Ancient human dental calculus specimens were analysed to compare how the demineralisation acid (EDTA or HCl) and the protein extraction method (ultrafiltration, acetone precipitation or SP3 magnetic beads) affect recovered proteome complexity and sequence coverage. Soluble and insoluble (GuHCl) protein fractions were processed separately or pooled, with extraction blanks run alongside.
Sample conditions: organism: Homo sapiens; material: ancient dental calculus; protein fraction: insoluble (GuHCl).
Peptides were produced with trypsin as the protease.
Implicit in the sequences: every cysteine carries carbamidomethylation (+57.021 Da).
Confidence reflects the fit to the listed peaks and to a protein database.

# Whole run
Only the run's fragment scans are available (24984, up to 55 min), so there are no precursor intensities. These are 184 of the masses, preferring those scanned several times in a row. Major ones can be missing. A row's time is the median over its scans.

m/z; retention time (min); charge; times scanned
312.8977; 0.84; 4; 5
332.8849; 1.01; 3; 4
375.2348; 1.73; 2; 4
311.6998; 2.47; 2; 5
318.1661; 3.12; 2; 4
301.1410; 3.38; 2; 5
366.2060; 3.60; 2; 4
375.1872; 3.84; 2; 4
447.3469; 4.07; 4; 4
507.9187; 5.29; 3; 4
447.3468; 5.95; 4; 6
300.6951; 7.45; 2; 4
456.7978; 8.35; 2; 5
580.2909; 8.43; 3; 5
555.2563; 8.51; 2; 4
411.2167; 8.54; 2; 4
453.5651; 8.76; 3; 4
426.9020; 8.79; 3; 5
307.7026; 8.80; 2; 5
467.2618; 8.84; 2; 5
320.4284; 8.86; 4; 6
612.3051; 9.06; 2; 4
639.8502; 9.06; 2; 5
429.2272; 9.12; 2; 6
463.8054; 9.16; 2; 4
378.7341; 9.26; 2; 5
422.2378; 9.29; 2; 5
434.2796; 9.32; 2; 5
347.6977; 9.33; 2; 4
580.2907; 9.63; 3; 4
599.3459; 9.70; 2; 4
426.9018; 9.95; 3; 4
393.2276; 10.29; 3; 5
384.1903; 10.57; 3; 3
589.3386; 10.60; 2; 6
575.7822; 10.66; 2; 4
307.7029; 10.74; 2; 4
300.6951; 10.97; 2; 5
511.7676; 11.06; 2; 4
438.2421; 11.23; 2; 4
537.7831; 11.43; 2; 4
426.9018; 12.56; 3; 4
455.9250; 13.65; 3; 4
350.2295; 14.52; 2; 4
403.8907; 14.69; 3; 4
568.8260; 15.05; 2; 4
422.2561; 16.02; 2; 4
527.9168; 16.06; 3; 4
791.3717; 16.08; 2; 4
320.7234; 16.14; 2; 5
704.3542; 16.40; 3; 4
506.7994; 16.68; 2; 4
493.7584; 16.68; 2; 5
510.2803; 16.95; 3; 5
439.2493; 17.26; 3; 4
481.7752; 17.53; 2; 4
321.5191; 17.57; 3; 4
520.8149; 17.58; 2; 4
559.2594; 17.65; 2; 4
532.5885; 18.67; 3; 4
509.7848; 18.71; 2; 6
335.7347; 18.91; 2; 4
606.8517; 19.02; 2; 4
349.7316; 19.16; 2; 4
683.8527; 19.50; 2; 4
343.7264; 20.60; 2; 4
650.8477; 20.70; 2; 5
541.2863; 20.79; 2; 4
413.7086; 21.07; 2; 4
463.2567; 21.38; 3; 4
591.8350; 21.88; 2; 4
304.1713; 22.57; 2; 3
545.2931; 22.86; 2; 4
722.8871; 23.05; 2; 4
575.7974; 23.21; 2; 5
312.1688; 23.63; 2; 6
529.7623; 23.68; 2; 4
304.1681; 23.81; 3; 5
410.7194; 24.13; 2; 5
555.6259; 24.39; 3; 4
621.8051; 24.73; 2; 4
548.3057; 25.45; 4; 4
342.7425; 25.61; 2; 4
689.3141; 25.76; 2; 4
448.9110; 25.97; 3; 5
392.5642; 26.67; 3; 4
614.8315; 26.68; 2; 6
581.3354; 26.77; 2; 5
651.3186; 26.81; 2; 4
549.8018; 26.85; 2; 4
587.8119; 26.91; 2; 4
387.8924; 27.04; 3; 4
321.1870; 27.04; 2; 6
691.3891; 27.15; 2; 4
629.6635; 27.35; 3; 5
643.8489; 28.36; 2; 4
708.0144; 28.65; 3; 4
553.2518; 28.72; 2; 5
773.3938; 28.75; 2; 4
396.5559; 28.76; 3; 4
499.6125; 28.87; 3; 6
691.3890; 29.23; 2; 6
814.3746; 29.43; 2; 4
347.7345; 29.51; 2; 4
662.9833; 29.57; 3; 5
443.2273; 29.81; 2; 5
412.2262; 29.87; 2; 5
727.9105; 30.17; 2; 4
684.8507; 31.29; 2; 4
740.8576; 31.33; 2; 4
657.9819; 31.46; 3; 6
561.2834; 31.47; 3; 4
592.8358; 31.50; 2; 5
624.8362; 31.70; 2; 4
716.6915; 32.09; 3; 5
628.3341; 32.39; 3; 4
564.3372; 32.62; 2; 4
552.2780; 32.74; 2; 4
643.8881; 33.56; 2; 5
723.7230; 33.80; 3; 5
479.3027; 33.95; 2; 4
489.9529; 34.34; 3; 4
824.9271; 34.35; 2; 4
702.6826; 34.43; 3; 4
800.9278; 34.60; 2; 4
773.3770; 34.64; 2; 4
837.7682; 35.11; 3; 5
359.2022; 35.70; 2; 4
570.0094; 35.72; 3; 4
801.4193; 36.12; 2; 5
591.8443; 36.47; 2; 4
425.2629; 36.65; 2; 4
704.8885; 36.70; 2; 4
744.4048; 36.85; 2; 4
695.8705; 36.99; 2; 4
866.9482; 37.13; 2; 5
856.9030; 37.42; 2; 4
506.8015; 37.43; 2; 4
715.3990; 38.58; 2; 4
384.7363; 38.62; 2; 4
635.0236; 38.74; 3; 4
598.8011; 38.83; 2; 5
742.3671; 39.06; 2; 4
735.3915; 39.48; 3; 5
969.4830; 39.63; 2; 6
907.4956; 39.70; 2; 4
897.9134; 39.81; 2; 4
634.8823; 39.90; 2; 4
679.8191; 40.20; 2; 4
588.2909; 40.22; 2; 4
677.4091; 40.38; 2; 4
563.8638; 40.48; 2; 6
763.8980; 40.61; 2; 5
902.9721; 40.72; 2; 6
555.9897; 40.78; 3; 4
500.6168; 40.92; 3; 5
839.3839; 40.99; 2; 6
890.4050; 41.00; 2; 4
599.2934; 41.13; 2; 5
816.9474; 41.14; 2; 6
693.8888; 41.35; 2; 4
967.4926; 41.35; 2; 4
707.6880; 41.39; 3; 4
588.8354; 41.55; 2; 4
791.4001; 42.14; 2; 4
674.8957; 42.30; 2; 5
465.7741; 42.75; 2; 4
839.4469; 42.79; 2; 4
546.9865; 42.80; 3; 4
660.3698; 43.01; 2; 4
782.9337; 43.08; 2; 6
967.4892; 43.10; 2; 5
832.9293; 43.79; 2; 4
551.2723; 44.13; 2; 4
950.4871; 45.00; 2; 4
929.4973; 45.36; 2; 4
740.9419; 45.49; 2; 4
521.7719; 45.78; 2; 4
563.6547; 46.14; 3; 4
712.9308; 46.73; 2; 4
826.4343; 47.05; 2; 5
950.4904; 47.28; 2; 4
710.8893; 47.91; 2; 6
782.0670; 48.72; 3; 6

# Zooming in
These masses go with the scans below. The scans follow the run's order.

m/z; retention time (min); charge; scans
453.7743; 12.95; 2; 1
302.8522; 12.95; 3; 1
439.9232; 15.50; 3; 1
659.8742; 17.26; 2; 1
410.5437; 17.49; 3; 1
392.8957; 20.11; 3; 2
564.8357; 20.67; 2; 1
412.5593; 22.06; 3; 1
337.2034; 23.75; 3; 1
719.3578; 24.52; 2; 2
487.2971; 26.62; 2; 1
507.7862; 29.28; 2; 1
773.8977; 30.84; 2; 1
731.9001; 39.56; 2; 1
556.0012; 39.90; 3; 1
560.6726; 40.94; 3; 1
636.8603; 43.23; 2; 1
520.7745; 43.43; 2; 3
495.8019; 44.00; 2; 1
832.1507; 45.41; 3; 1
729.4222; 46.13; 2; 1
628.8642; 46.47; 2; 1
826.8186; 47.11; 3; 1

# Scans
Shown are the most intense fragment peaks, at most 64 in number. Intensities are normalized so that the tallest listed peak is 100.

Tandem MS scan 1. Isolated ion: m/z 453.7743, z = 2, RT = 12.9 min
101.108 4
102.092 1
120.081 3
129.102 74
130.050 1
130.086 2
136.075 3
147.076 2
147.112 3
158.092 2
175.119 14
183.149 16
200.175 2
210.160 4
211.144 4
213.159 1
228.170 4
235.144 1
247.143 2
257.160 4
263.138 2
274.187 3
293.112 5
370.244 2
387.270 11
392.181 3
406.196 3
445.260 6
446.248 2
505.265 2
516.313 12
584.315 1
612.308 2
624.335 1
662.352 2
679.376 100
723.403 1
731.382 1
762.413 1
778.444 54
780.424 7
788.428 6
Identified fragments: 175.119 y1, 274.187 y2, 387.270 y3, 516.313 y4, 679.376 y5, 778.444 y6, 228.170 b2, 158.092 y1-NH3, 257.160 y2-NH3, 370.244 y3-NH3, 662.352 y5-NH3, 210.160 b2-H2O, 211.144 b2-NH3, 101.108 a1, 200.175 a2, 445.260 p-NH3^2, 213.159 int IV, 235.144 int VY-CO, 263.138 int VY, 293.112 int YE, 392.181 int VYE, 406.196 int YEI, 505.265 int VYEI, 136.075 Y immonium
Candidate sequences:
* KVYEIVR 0.99

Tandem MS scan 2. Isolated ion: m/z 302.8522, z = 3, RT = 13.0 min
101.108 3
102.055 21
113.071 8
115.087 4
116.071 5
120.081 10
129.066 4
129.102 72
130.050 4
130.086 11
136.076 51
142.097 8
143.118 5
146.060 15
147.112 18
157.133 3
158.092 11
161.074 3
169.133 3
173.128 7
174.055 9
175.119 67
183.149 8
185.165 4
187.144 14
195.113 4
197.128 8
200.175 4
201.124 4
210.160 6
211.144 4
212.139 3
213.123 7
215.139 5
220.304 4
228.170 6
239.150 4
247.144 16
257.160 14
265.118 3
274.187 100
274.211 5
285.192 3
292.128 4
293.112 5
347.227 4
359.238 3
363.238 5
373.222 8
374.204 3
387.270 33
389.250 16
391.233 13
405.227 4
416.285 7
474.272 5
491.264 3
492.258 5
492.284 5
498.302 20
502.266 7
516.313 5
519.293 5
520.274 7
Same neutral mass as scan 1, in a different charge state and at about the same time. Recurring here: scan 1's b2, y1, y2, y3 and y4.
Identified fragments: 175.119 y1, 274.187 y2, 387.270 y3, 516.313 y4, 228.170 b2, 391.233 b3, 520.274 b4, 158.092 y1-NH3, 257.160 y2-NH3, 498.302 y4-H2O, 210.160 b2-H2O, 211.144 b2-NH3, 373.222 b3-H2O, 374.204 b3-NH3, 502.266 b4-H2O, 101.108 a1, 200.175 a2, 363.238 a3, 492.284 a4, 265.118 int YE-CO, 293.112 int YE, 102.055 E immonium, 136.076 Y immonium
Candidate sequences:
* KVYEIVR 0.98

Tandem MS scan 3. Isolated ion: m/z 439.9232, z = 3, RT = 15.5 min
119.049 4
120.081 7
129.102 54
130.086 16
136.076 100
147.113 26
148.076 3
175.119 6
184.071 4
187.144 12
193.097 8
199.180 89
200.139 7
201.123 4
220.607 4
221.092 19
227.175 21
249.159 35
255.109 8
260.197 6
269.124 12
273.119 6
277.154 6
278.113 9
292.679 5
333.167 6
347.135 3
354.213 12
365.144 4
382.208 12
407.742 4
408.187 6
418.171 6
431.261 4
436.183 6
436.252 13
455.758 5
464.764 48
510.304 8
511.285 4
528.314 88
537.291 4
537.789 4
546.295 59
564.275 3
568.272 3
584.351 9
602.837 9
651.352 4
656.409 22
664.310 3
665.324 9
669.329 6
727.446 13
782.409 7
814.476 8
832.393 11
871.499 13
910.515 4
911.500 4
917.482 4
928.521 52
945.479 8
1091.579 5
Identified fragments: 147.113 y1, 260.197 y2, 431.261 y4, 528.314 y5, 656.409 y6, 727.446 y7, 814.476 y8, 407.742 y8^2, 871.499 y9, 436.252 y9^2, 928.521 y10, 464.764 y10^2, 1091.579 y11, 546.295 y11^2, 602.837 y12^2, 227.175 b2, 129.102 y1-H2O, 130.086 y1-NH3, 511.285 y5-NH3, 910.515 y10-H2O, 911.500 y10-NH3, 455.758 y10-H2O^2, 537.291 y11-H2O^2, 199.180 a2, 193.097 int YG-CO, 200.139 int AK, 221.092 int YG, 249.159 int LY-CO, 269.124 int PGN, 273.119 int GGSA, 277.154 int LY, 278.113 int YGG, 354.213 int AKPG, 365.144 int YGGS, 382.208 int PGNI, 136.076 Y immonium, 537.789 y11-H2O^2+i
Candidate sequences:
* ILYGGSAKPGNIK 0.99

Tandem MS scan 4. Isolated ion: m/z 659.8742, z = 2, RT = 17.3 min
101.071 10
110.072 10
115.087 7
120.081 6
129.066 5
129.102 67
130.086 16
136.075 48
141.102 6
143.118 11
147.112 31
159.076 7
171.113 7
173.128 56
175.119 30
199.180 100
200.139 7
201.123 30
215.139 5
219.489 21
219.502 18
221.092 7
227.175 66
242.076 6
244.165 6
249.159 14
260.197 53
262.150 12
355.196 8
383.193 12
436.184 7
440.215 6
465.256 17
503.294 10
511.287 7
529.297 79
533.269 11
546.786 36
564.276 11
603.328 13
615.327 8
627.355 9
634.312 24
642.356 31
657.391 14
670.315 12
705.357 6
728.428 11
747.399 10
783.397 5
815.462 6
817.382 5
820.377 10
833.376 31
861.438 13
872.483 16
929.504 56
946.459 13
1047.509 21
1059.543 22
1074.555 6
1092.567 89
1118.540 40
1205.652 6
Compared with scan 3, this peptide measures about 0.99 Da heavier. The peaks in common include that scan's b2, y1 and y2. Moved by the same mass: that scan's y5 to 529.297, y6 to 657.391, y7 to 728.428, y8 to 815.462, y9 to 872.483.
Identified fragments: 147.112 y1, 260.197 y2, 529.297 y5, 657.391 y6, 728.428 y7, 815.462 y8, 872.483 y9, 929.504 y10, 465.256 y10^2, 1092.567 y11, 546.786 y11^2, 1205.652 y12, 603.328 y12^2, 227.175 b2, 1059.543 b11, 129.102 y1-H2O, 130.086 y1-NH3, 1074.555 y11-H2O, 199.180 a2, 159.076 int SA, 200.139 int AK, 221.092 int YG, 383.193 int PGN[+0.9840]I, 136.075 Y immonium
Candidate sequences:
* ILYGGSAKPGN[+0.9840]IK 0.98

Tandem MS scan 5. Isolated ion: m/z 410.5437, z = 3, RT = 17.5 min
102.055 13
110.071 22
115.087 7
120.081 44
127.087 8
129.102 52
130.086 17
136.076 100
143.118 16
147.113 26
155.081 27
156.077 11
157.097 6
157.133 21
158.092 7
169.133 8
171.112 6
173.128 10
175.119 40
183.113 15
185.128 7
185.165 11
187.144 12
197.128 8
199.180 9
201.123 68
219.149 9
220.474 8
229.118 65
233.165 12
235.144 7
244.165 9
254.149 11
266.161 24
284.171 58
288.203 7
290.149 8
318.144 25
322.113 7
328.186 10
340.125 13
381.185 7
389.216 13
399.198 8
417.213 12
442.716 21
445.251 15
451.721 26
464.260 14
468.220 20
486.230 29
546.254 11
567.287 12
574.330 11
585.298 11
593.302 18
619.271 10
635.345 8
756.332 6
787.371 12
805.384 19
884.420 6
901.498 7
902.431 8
Identified fragments: -
Candidate sequences: not identified

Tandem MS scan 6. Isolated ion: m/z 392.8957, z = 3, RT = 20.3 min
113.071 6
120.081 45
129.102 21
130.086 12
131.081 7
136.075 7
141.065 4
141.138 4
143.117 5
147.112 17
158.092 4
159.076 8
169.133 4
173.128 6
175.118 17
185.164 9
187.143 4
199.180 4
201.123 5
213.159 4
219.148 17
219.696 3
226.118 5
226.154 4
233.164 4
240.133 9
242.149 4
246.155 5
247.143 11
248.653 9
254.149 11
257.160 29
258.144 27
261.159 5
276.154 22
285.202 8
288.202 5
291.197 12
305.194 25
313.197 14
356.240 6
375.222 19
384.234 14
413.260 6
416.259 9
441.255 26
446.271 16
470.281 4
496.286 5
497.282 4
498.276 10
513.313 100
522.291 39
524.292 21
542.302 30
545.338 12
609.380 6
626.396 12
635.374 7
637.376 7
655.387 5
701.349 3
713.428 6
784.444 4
Identified fragments: 147.112 y1, 276.154 y2, 375.222 y3, 522.291 y4, 635.374 y5, 313.197 b3, 384.234 b4, 441.255 b5, 542.302 b6, 655.387 b7, 129.102 y1-H2O, 130.086 y1-NH3, 258.144 y2-H2O, 524.292 b6-H2O, 637.376 b7-H2O, 784.444 b8-H2O, 285.202 a3, 356.240 a4, 413.260 a5, 120.081 F immonium
Candidate sequences:
* RGVAGTIFVEK 0.99

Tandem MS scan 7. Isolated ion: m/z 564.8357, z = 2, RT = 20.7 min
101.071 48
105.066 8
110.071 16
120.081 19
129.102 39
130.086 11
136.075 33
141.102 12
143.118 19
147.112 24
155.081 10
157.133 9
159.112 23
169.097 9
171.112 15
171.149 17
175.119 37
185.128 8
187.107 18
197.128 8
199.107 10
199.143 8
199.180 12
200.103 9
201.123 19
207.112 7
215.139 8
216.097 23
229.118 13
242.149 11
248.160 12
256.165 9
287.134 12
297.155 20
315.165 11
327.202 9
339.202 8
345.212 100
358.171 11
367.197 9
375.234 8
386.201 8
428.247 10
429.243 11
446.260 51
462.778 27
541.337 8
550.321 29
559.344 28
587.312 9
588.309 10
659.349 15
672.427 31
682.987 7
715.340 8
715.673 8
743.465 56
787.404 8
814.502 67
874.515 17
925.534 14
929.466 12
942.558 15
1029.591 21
Identified fragments: 147.112 y1, 248.160 y2, 345.212 y3, 446.260 y4, 559.344 y5, 672.427 y6, 743.465 y7, 814.502 y8, 942.558 y9, 1029.591 y10, 187.107 b2, 315.165 b3, 386.201 b4, 129.102 y1-H2O, 130.086 y1-NH3, 327.202 y3-H2O, 428.247 y4-H2O, 541.337 y5-H2O, 925.534 y9-NH3, 462.778 y9-H2O^2, 169.097 b2-H2O, 297.155 b3-H2O, 159.112 a2, 157.133 int AL-CO, 171.112 int TP-CO, 185.128 int AL, 197.128 int LT-H2O, 199.107 int TP, 200.103 int QA, 215.139 int LT, 216.097 int SQ, 256.165 int AAL, 287.134 int SQA, 358.171 int SQAA, 101.071 Q immonium
Candidate sequences:
* VSQAALLTPTK 0.99

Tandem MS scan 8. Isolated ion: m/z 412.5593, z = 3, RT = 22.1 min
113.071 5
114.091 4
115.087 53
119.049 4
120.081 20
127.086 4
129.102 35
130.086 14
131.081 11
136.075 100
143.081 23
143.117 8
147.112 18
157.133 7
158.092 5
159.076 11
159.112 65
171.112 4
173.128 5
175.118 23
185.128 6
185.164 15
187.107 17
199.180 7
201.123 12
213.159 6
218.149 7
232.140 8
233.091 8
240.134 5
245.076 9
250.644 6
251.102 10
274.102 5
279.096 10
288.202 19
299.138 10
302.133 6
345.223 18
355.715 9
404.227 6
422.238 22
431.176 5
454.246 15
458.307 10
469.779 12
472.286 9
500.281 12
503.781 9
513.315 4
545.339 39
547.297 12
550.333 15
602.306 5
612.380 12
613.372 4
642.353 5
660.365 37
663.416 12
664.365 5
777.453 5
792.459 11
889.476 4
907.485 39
Identified fragments: 147.112 y1, 218.149 y2, 422.238 y4, 550.333 y5, 663.416 y6, 792.459 y7, 907.485 y8, 454.246 y8^2, 503.781 y9^2, 547.297 y10^2, 143.081 b2, 129.102 y1-H2O, 130.086 y1-NH3, 201.123 y2-NH3, 404.227 y4-H2O, 889.476 y8-H2O, 115.087 a2, 302.133 int SVD, 431.176 int SVDE, 120.081 F immonium
Candidate sequences:
* AASVDEIKGFAK 0.99

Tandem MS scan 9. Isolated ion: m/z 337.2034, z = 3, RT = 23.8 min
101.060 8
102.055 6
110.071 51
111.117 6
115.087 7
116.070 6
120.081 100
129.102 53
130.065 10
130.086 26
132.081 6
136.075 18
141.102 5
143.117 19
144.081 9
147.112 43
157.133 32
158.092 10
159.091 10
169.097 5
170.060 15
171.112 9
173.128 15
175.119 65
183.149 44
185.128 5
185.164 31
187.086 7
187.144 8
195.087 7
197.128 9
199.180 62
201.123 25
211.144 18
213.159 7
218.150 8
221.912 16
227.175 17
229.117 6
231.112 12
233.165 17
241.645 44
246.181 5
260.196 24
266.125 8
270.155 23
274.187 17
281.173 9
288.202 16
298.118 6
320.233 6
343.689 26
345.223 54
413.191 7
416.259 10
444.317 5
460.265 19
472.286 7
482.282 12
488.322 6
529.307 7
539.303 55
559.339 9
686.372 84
Identified fragments: 175.119 y1, 274.187 y2, 345.223 y3, 482.282 y4, 241.645 y4^2, 539.303 y5, 270.155 y5^2, 686.372 y6, 343.689 y6^2, 211.144 b2, 158.092 y1-NH3, 183.149 a2, 143.117 int AV-CO, 171.112 int AV, 195.087 int GH, 199.180 int LI-CO, 227.175 int LI, 266.125 int GHA, 413.191 int FGHA, 110.071 H immonium, 120.081 F immonium
Candidate sequences:
* PLIFGHAVR 0.99

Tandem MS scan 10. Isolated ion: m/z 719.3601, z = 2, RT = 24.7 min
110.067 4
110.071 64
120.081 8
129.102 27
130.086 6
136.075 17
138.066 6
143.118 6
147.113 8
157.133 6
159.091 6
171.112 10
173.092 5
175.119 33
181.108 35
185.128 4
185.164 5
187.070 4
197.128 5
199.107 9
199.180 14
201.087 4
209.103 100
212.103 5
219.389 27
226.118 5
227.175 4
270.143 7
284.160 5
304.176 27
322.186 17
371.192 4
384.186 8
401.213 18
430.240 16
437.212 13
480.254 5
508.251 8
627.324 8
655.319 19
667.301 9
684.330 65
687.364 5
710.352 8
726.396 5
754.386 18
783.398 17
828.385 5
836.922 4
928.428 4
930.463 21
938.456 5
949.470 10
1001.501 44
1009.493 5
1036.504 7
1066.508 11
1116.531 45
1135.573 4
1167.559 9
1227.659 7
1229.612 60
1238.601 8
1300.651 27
Identified fragments: 175.119 y1, 401.213 y3, 684.330 y6, 783.398 y7, 930.463 y8, 1001.501 y9, 1116.531 y10, 1229.612 y11, 1300.651 y12, 209.103 b2, 322.186 b3, 437.212 b4, 508.251 b5, 655.319 b6, 754.386 b7, 384.186 y3-NH3, 667.301 y6-NH3, 304.176 b3-H2O, 181.108 a2, 480.254 a5, 627.324 a6, 726.396 a7, 710.352 p-H2O^2, 157.133 int AI-CO, 185.128 int AI, 187.070 int N[+0.9840]A, 197.128 int VP, 371.192 int AIN[+0.9840]A, 110.071 H immonium, 120.081 F immonium
Candidate sequences:
* HAIN[+0.9840]AFVPGEPER 0.99

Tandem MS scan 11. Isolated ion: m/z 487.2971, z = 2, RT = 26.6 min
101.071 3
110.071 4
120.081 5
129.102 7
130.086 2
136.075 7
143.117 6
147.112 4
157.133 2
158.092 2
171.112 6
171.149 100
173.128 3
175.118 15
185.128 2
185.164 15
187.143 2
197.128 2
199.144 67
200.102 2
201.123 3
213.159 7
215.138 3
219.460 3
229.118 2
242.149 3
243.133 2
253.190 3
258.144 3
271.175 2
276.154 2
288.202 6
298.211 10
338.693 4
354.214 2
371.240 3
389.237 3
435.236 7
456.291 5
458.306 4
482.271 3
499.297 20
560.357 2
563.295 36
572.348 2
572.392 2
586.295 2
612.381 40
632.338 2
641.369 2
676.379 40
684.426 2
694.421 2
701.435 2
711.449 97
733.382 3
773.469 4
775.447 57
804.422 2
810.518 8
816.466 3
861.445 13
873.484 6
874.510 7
Identified fragments: 175.118 y1, 288.202 y2, 435.236 y3, 563.295 y4, 676.379 y5, 338.693 y5^2, 775.447 y6, 874.510 y7, 199.144 b2, 298.211 b3, 158.092 y1-NH3, 271.175 y2-NH3, 371.240 y3-CH4SO, 499.297 y4-CH4SO, 612.381 y5-CH4SO, 711.449 y6-CH4SO, 810.518 y7-CH4SO, 171.149 a2, 185.164 int VL-CO, 213.159 int VL, 242.149 int LQ, 101.071 Q immonium
Candidate sequences:
* VVVLQM[+15.9949]LR 0.99

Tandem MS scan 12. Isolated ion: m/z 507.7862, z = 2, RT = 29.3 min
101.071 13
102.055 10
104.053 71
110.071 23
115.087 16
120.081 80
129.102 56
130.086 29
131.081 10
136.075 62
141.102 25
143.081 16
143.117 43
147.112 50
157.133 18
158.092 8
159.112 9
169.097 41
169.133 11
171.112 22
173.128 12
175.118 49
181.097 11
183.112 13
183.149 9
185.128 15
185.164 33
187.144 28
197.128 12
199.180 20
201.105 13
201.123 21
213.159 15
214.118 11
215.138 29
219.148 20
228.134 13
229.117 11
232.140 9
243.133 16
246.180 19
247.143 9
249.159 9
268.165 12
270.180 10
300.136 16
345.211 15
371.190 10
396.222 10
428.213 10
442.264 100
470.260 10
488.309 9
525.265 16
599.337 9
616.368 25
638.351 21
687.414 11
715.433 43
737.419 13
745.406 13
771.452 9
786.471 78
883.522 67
Identified fragments: 147.112 y1, 246.180 y2, 488.309 y4, 616.368 y5, 715.433 y6, 786.471 y7, 883.522 y8, 442.264 y8^2, 300.136 b3, 129.102 y1-H2O, 130.086 y1-NH3, 599.337 y5-NH3, 201.105 a2, 268.165 int PAV, 371.190 int QEL, 396.222 int PAVQ, 428.213 int AVQE, 470.260 int VQEL, 525.265 int PAVQE, 638.351 int PAVQEL, 101.071 Q immonium, 102.055 E immonium, 104.053 M immonium
Candidate sequences:
* MPAVQELVK 0.99

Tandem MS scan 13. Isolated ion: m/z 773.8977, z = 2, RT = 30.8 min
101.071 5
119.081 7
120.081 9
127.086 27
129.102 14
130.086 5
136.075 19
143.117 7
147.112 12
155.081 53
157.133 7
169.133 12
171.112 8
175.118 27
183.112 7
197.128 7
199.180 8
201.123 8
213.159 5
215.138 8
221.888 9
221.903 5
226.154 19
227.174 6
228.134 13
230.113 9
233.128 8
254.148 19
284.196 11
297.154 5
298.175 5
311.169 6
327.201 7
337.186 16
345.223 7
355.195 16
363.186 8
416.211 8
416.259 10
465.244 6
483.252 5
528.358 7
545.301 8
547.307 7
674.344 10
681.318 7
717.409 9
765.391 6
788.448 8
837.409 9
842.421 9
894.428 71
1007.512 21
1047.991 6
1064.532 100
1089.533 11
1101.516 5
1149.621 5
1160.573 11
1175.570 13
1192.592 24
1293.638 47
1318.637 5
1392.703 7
Identified fragments: 175.118 y1, 345.223 y3, 416.259 y4, 545.301 y5, 674.344 y6, 837.409 y7, 894.428 y8, 1007.512 y9, 1064.532 y10, 1192.592 y11, 1293.638 y12, 1392.703 y13, 155.081 b2, 254.148 b3, 355.195 b4, 483.252 b5, 1175.570 y11-NH3, 337.186 b4-H2O, 465.244 b5-H2O, 127.086 a2, 226.154 a3, 327.201 a4, 143.117 int GL-CO, 169.133 int PV-CO, 171.112 int GL, 183.112 int VT-H2O, 197.128 int PV, 201.123 int VT, 228.134 int GLG, 230.113 int TQ, 298.175 int PVT, 101.071 Q immonium, 136.075 Y immonium
Candidate sequences:
* GPVTQGLGYEEAGIR 0.99

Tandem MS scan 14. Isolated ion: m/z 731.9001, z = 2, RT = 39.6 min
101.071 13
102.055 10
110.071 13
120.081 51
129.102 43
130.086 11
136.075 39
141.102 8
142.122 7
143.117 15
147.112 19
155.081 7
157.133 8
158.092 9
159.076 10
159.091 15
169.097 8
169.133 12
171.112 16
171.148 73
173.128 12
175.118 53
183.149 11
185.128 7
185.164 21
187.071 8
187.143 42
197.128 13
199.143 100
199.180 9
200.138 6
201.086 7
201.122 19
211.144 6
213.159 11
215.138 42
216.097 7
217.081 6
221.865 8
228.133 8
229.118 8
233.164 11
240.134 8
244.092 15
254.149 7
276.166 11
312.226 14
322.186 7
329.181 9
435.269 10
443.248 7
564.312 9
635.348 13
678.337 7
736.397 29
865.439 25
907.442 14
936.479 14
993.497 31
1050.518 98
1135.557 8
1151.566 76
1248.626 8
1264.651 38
Identified fragments: 175.118 y1, 322.186 y2, 435.269 y3, 564.312 y4, 635.348 y5, 736.397 y6, 865.439 y7, 936.479 y8, 993.497 y9, 1050.518 y10, 1151.566 y11, 1264.651 y12, 199.143 b2, 312.226 b3, 158.092 y1-NH3, 171.148 a2, 159.076 int TG, 185.164 int VL-CO, 187.143 int LT-CO, 197.128 int LT-H2O, 201.086 int AE, 213.159 int VL, 215.138 int LT, 216.097 int TGG, 329.181 int LTGG, 102.055 E immonium, 120.081 F immonium
Candidate sequences:
* VVLTGGAETAELFR 0.99

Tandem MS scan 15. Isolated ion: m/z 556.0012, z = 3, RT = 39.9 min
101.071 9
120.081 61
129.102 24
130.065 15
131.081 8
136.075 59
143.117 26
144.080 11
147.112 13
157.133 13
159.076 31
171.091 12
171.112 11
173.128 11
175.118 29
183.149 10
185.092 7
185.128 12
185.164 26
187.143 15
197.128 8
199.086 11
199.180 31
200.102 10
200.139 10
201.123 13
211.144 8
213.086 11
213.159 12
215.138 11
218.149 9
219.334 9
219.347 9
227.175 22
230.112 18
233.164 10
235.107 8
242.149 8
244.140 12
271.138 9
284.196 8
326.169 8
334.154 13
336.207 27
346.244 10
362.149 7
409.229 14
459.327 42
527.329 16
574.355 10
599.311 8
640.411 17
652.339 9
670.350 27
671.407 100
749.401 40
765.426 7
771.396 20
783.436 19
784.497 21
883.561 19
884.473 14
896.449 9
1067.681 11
Identified fragments: 147.112 y1, 574.355 y5, 671.407 y6, 336.207 y6^2, 784.497 y7, 883.561 y8, 1067.681 y10, 159.076 b2, 230.112 b3, 599.311 b7, 670.350 b8, 783.436 b9, 129.102 y1-H2O, 652.339 b8-H2O, 765.426 b9-H2O, 131.081 a2, 200.102 int GAA, 242.149 int AVA, 271.138 int AAQ, 284.196 int VAL, 101.071 Q immonium
Candidate sequences:
* TGAAQAVALVIPELKGK 0.50
* TGAAQAVALVLPELKGK 0.50
I/L variants: identical fragment masses.

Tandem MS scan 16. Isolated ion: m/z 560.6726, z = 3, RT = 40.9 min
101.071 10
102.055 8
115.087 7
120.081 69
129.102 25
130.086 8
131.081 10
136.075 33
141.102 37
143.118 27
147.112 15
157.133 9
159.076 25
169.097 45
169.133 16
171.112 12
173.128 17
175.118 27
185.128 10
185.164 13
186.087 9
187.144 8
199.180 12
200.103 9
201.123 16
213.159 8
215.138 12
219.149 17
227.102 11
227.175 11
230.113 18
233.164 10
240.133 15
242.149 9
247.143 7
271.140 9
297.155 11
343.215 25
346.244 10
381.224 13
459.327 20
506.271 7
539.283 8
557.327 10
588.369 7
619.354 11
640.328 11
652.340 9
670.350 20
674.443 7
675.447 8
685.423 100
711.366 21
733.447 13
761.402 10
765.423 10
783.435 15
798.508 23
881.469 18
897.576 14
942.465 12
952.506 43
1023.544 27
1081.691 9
Identified fragments: 147.112 y1, 346.244 y3, 459.327 y4, 588.369 y5, 685.423 y6, 343.215 y6^2, 798.508 y7, 897.576 y8, 1081.691 y10, 159.076 b2, 230.113 b3, 670.350 b8, 783.435 b9, 129.102 y1-H2O, 130.086 y1-NH3, 652.340 b8-H2O, 765.423 b9-H2O, 131.081 a2, 200.103 int GAA, 242.149 int AVA, 271.140 int AAQ, 101.071 Q immonium, 102.055 E immonium
Candidate sequences:
* TGAAQAVALVIPELK[+14.0157]GK 0.45
* TGAAQAVALVLPELK[+14.0157]GK 0.45
I/L variants: identical fragment masses.

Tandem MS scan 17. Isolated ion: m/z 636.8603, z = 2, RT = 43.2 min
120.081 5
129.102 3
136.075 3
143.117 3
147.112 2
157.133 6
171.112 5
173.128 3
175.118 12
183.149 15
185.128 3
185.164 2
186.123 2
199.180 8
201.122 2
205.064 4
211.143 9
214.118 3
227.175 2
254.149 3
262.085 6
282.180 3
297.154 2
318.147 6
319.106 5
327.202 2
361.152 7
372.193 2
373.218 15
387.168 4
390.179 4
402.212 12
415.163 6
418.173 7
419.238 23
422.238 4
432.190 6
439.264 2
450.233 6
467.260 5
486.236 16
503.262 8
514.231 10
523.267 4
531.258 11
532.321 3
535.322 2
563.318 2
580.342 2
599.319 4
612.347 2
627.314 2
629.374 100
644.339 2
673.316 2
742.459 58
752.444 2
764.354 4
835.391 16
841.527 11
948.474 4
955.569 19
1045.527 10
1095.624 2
Identified fragments: -
Candidate sequences: unidentified

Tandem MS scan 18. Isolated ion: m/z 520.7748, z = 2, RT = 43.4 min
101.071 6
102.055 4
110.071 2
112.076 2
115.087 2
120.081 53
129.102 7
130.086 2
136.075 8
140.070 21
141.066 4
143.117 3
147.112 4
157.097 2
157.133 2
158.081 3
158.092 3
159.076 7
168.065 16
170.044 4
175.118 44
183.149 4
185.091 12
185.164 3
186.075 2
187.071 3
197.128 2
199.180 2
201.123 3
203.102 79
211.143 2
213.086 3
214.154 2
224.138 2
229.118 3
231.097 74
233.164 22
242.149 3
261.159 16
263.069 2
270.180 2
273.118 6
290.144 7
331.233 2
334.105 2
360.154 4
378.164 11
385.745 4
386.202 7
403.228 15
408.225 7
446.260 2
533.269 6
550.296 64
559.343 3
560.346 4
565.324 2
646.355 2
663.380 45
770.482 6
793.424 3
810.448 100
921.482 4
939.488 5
Identified fragments: 175.118 y1, 290.144 y2, 403.228 y3, 550.296 y4, 663.380 y5, 810.448 y6, 939.488 y7, 231.097 b2, 378.164 b3, 158.092 y1-NH3, 273.118 y2-NH3, 386.202 y3-NH3, 533.269 y4-NH3, 646.355 y5-NH3, 793.424 y6-NH3, 921.482 y7-H2O, 213.086 b2-H2O, 360.154 b3-H2O, 203.102 a2, 201.123 int LD-CO, 229.118 int LD, 233.164 int FL-CO, 261.159 int FL, 408.225 int FLF, 102.055 E immonium, 120.081 F immonium
Candidate sequences:
* TEFLFLDR 0.99

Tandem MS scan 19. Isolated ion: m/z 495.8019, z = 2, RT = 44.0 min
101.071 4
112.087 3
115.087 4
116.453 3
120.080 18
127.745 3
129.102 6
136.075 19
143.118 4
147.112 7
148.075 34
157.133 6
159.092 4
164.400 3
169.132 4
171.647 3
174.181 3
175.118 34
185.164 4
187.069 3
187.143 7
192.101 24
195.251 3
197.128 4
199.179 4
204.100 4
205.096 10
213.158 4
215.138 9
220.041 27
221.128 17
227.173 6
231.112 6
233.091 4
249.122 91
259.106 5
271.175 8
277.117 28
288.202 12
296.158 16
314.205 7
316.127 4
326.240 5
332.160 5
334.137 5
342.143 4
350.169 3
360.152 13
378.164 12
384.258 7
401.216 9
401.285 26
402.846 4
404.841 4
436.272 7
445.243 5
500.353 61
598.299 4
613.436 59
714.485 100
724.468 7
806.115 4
Identified fragments: 175.118 y1, 288.202 y2, 401.285 y3, 500.353 y4, 613.436 y5, 714.485 y6, 277.117 b2, 378.164 b3, 271.175 y2-NH3, 384.258 y3-NH3, 259.106 b2-H2O, 360.152 b3-H2O, 249.122 a2, 350.169 a3, 185.164 int LV-CO, 187.143 int TL-CO, 197.128 int TL-H2O, 199.179 int LL-CO, 213.158 int LV, 215.138 int TL, 227.173 int LL, 314.205 int TLV, 326.240 int LVL, 112.087 R-NH3 immonium, 136.075 Y immonium
Candidate sequences:
* [+42.0106]-AYTLVLLR 0.99

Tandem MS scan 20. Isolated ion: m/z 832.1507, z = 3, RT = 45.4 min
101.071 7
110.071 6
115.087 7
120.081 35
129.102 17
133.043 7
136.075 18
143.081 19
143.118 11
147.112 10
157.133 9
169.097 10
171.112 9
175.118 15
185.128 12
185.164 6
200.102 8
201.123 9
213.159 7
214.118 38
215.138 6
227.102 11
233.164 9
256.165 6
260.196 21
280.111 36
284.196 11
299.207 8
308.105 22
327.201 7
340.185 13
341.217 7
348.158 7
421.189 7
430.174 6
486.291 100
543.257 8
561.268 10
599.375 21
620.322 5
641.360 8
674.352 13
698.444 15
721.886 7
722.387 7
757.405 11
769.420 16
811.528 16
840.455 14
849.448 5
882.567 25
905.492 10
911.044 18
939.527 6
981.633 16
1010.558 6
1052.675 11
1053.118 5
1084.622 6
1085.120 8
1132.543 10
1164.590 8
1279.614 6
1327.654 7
Identified fragments: 147.112 y1, 260.196 y2, 486.291 y4, 599.375 y5, 698.444 y6, 811.528 y7, 882.567 y8, 981.633 y9, 1052.675 y10, 911.044 y18^2, 1084.622 y21^2, 143.081 b2, 214.118 b3, 327.201 b4, 561.268 b6, 674.352 b7, 721.886 b15^2, 757.405 b16^2, 129.102 y1-H2O, 543.257 b6-H2O, 939.527 b20-H2O^2, 115.087 a2, 299.207 a4, 143.118 int AV-CO, 157.133 int AL-CO, 171.112 int AV, 185.128 int AL, 185.164 int LV-CO, 200.102 int AQ, 201.123 int LS, 213.159 int LV, 227.102 int PE, 256.165 int AAL, 284.196 int VAL, 340.185 int IPE, 341.217 int PTK[+14.0157], 348.158 int LSM[+15.9949], 101.071 Q immonium, 722.387 b15^2+i, 1085.120 y21^2+i
Candidate sequences:
* AAALSM[+15.9949]IPTK[+14.0157]TGAAQAVALVIPELK 0.80

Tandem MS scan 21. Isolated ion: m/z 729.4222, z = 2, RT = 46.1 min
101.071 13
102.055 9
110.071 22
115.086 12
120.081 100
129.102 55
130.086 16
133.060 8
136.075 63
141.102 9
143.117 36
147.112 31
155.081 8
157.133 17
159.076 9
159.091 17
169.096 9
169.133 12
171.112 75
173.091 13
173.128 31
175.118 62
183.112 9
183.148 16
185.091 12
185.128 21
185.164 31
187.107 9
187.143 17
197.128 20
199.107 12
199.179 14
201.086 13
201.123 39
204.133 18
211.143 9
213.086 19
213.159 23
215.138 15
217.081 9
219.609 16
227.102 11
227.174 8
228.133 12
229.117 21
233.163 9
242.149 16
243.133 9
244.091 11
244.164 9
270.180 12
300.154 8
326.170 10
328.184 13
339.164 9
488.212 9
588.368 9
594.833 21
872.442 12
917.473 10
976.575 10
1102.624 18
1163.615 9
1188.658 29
Identified fragments: 147.112 y1, 204.133 y2, 588.368 y6, 976.575 y9, 1188.658 y11, 594.833 y11^2, 171.112 b2, 270.180 b3, 129.102 y1-H2O, 130.086 y1-NH3, 187.107 y2-NH3, 143.117 a2, 242.149 int AIG, 488.212 int PDFQ, 101.071 Q immonium, 120.081 F immonium
Candidate sequences:
* AVVPDFQLSLAIGK 0.90

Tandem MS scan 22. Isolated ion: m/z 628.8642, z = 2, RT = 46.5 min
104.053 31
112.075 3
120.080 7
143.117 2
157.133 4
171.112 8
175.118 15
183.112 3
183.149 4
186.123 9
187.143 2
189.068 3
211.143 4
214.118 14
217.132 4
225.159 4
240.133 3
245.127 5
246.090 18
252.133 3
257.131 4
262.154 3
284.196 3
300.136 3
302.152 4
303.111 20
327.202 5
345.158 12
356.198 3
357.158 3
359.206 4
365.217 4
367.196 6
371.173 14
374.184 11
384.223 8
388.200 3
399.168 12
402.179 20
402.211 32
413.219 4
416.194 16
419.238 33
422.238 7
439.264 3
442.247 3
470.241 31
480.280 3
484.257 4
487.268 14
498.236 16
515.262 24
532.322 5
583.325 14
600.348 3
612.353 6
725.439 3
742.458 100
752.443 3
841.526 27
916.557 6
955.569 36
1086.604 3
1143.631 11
Identified fragments: -
Candidate sequences: no peptide assigned

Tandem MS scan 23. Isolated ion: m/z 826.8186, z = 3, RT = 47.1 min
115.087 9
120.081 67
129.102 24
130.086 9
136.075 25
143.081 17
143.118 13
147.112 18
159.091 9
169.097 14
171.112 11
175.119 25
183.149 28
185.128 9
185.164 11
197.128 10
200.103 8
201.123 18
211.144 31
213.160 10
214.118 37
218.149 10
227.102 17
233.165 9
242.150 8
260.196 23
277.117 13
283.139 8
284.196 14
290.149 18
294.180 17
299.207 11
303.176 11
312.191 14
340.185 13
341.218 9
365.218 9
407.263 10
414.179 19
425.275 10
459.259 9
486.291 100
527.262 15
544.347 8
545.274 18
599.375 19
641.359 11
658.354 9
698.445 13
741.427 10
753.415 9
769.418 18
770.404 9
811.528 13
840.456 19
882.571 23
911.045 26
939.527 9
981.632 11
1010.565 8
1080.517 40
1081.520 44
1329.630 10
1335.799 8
Identified fragments: 147.112 y1, 260.196 y2, 486.291 y4, 599.375 y5, 698.445 y6, 811.528 y7, 882.571 y8, 981.632 y9, 911.045 y18^2, 143.081 b2, 214.118 b3, 545.274 b6, 658.354 b7, 129.102 y1-H2O, 130.086 y1-NH3, 527.262 b6-H2O, 115.087 a2, 200.103 int GAA, 242.150 int AVA, 284.196 int VAL, 294.180 int IPT-H2O, 312.191 int IPT, 340.185 int IPE, 341.218 int PTK[+14.0157]
Candidate sequences:
* AAALSMIPTK[+14.0157]TGAAQAVALVIPELK 0.75

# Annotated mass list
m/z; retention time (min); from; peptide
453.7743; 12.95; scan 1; KVYEIVR
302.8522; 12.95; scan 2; KVYEIVR
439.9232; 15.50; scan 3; ILYGGSAKPGNIK
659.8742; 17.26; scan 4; ILYGGSAKPGN[+0.9840]IK
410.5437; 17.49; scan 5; unknown
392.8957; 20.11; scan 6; RGVAGTIFVEK
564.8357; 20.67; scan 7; VSQAALLTPTK
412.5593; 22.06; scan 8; AASVDEIKGFAK
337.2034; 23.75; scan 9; PLIFGHAVR
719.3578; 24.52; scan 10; HAIN[+0.9840]AFVPGEPER
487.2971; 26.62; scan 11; VVVLQM[+15.9949]LR
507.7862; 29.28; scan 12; MPAVQELVK
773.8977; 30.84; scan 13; GPVTQGLGYEEAGIR
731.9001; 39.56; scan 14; VVLTGGAETAELFR
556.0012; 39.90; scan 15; TGAAQAVALVIPELKGK (I or L uncertain)
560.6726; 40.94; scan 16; TGAAQAVALVIPELK[+14.0157]GK (I or L uncertain)
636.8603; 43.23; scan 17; unknown
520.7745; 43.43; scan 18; TEFLFLDR
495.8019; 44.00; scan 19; [+42.0106]-AYTLVLLR
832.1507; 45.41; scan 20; AAALSM[+15.9949]IPTK[+14.0157]TGAAQAVALVIPELK (uncertain)
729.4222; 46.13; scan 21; AVVPDFQLSLAIGK
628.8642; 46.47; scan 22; unknown
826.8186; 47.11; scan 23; AAALSMIPTK[+14.0157]TGAAQAVALVIPELK (uncertain)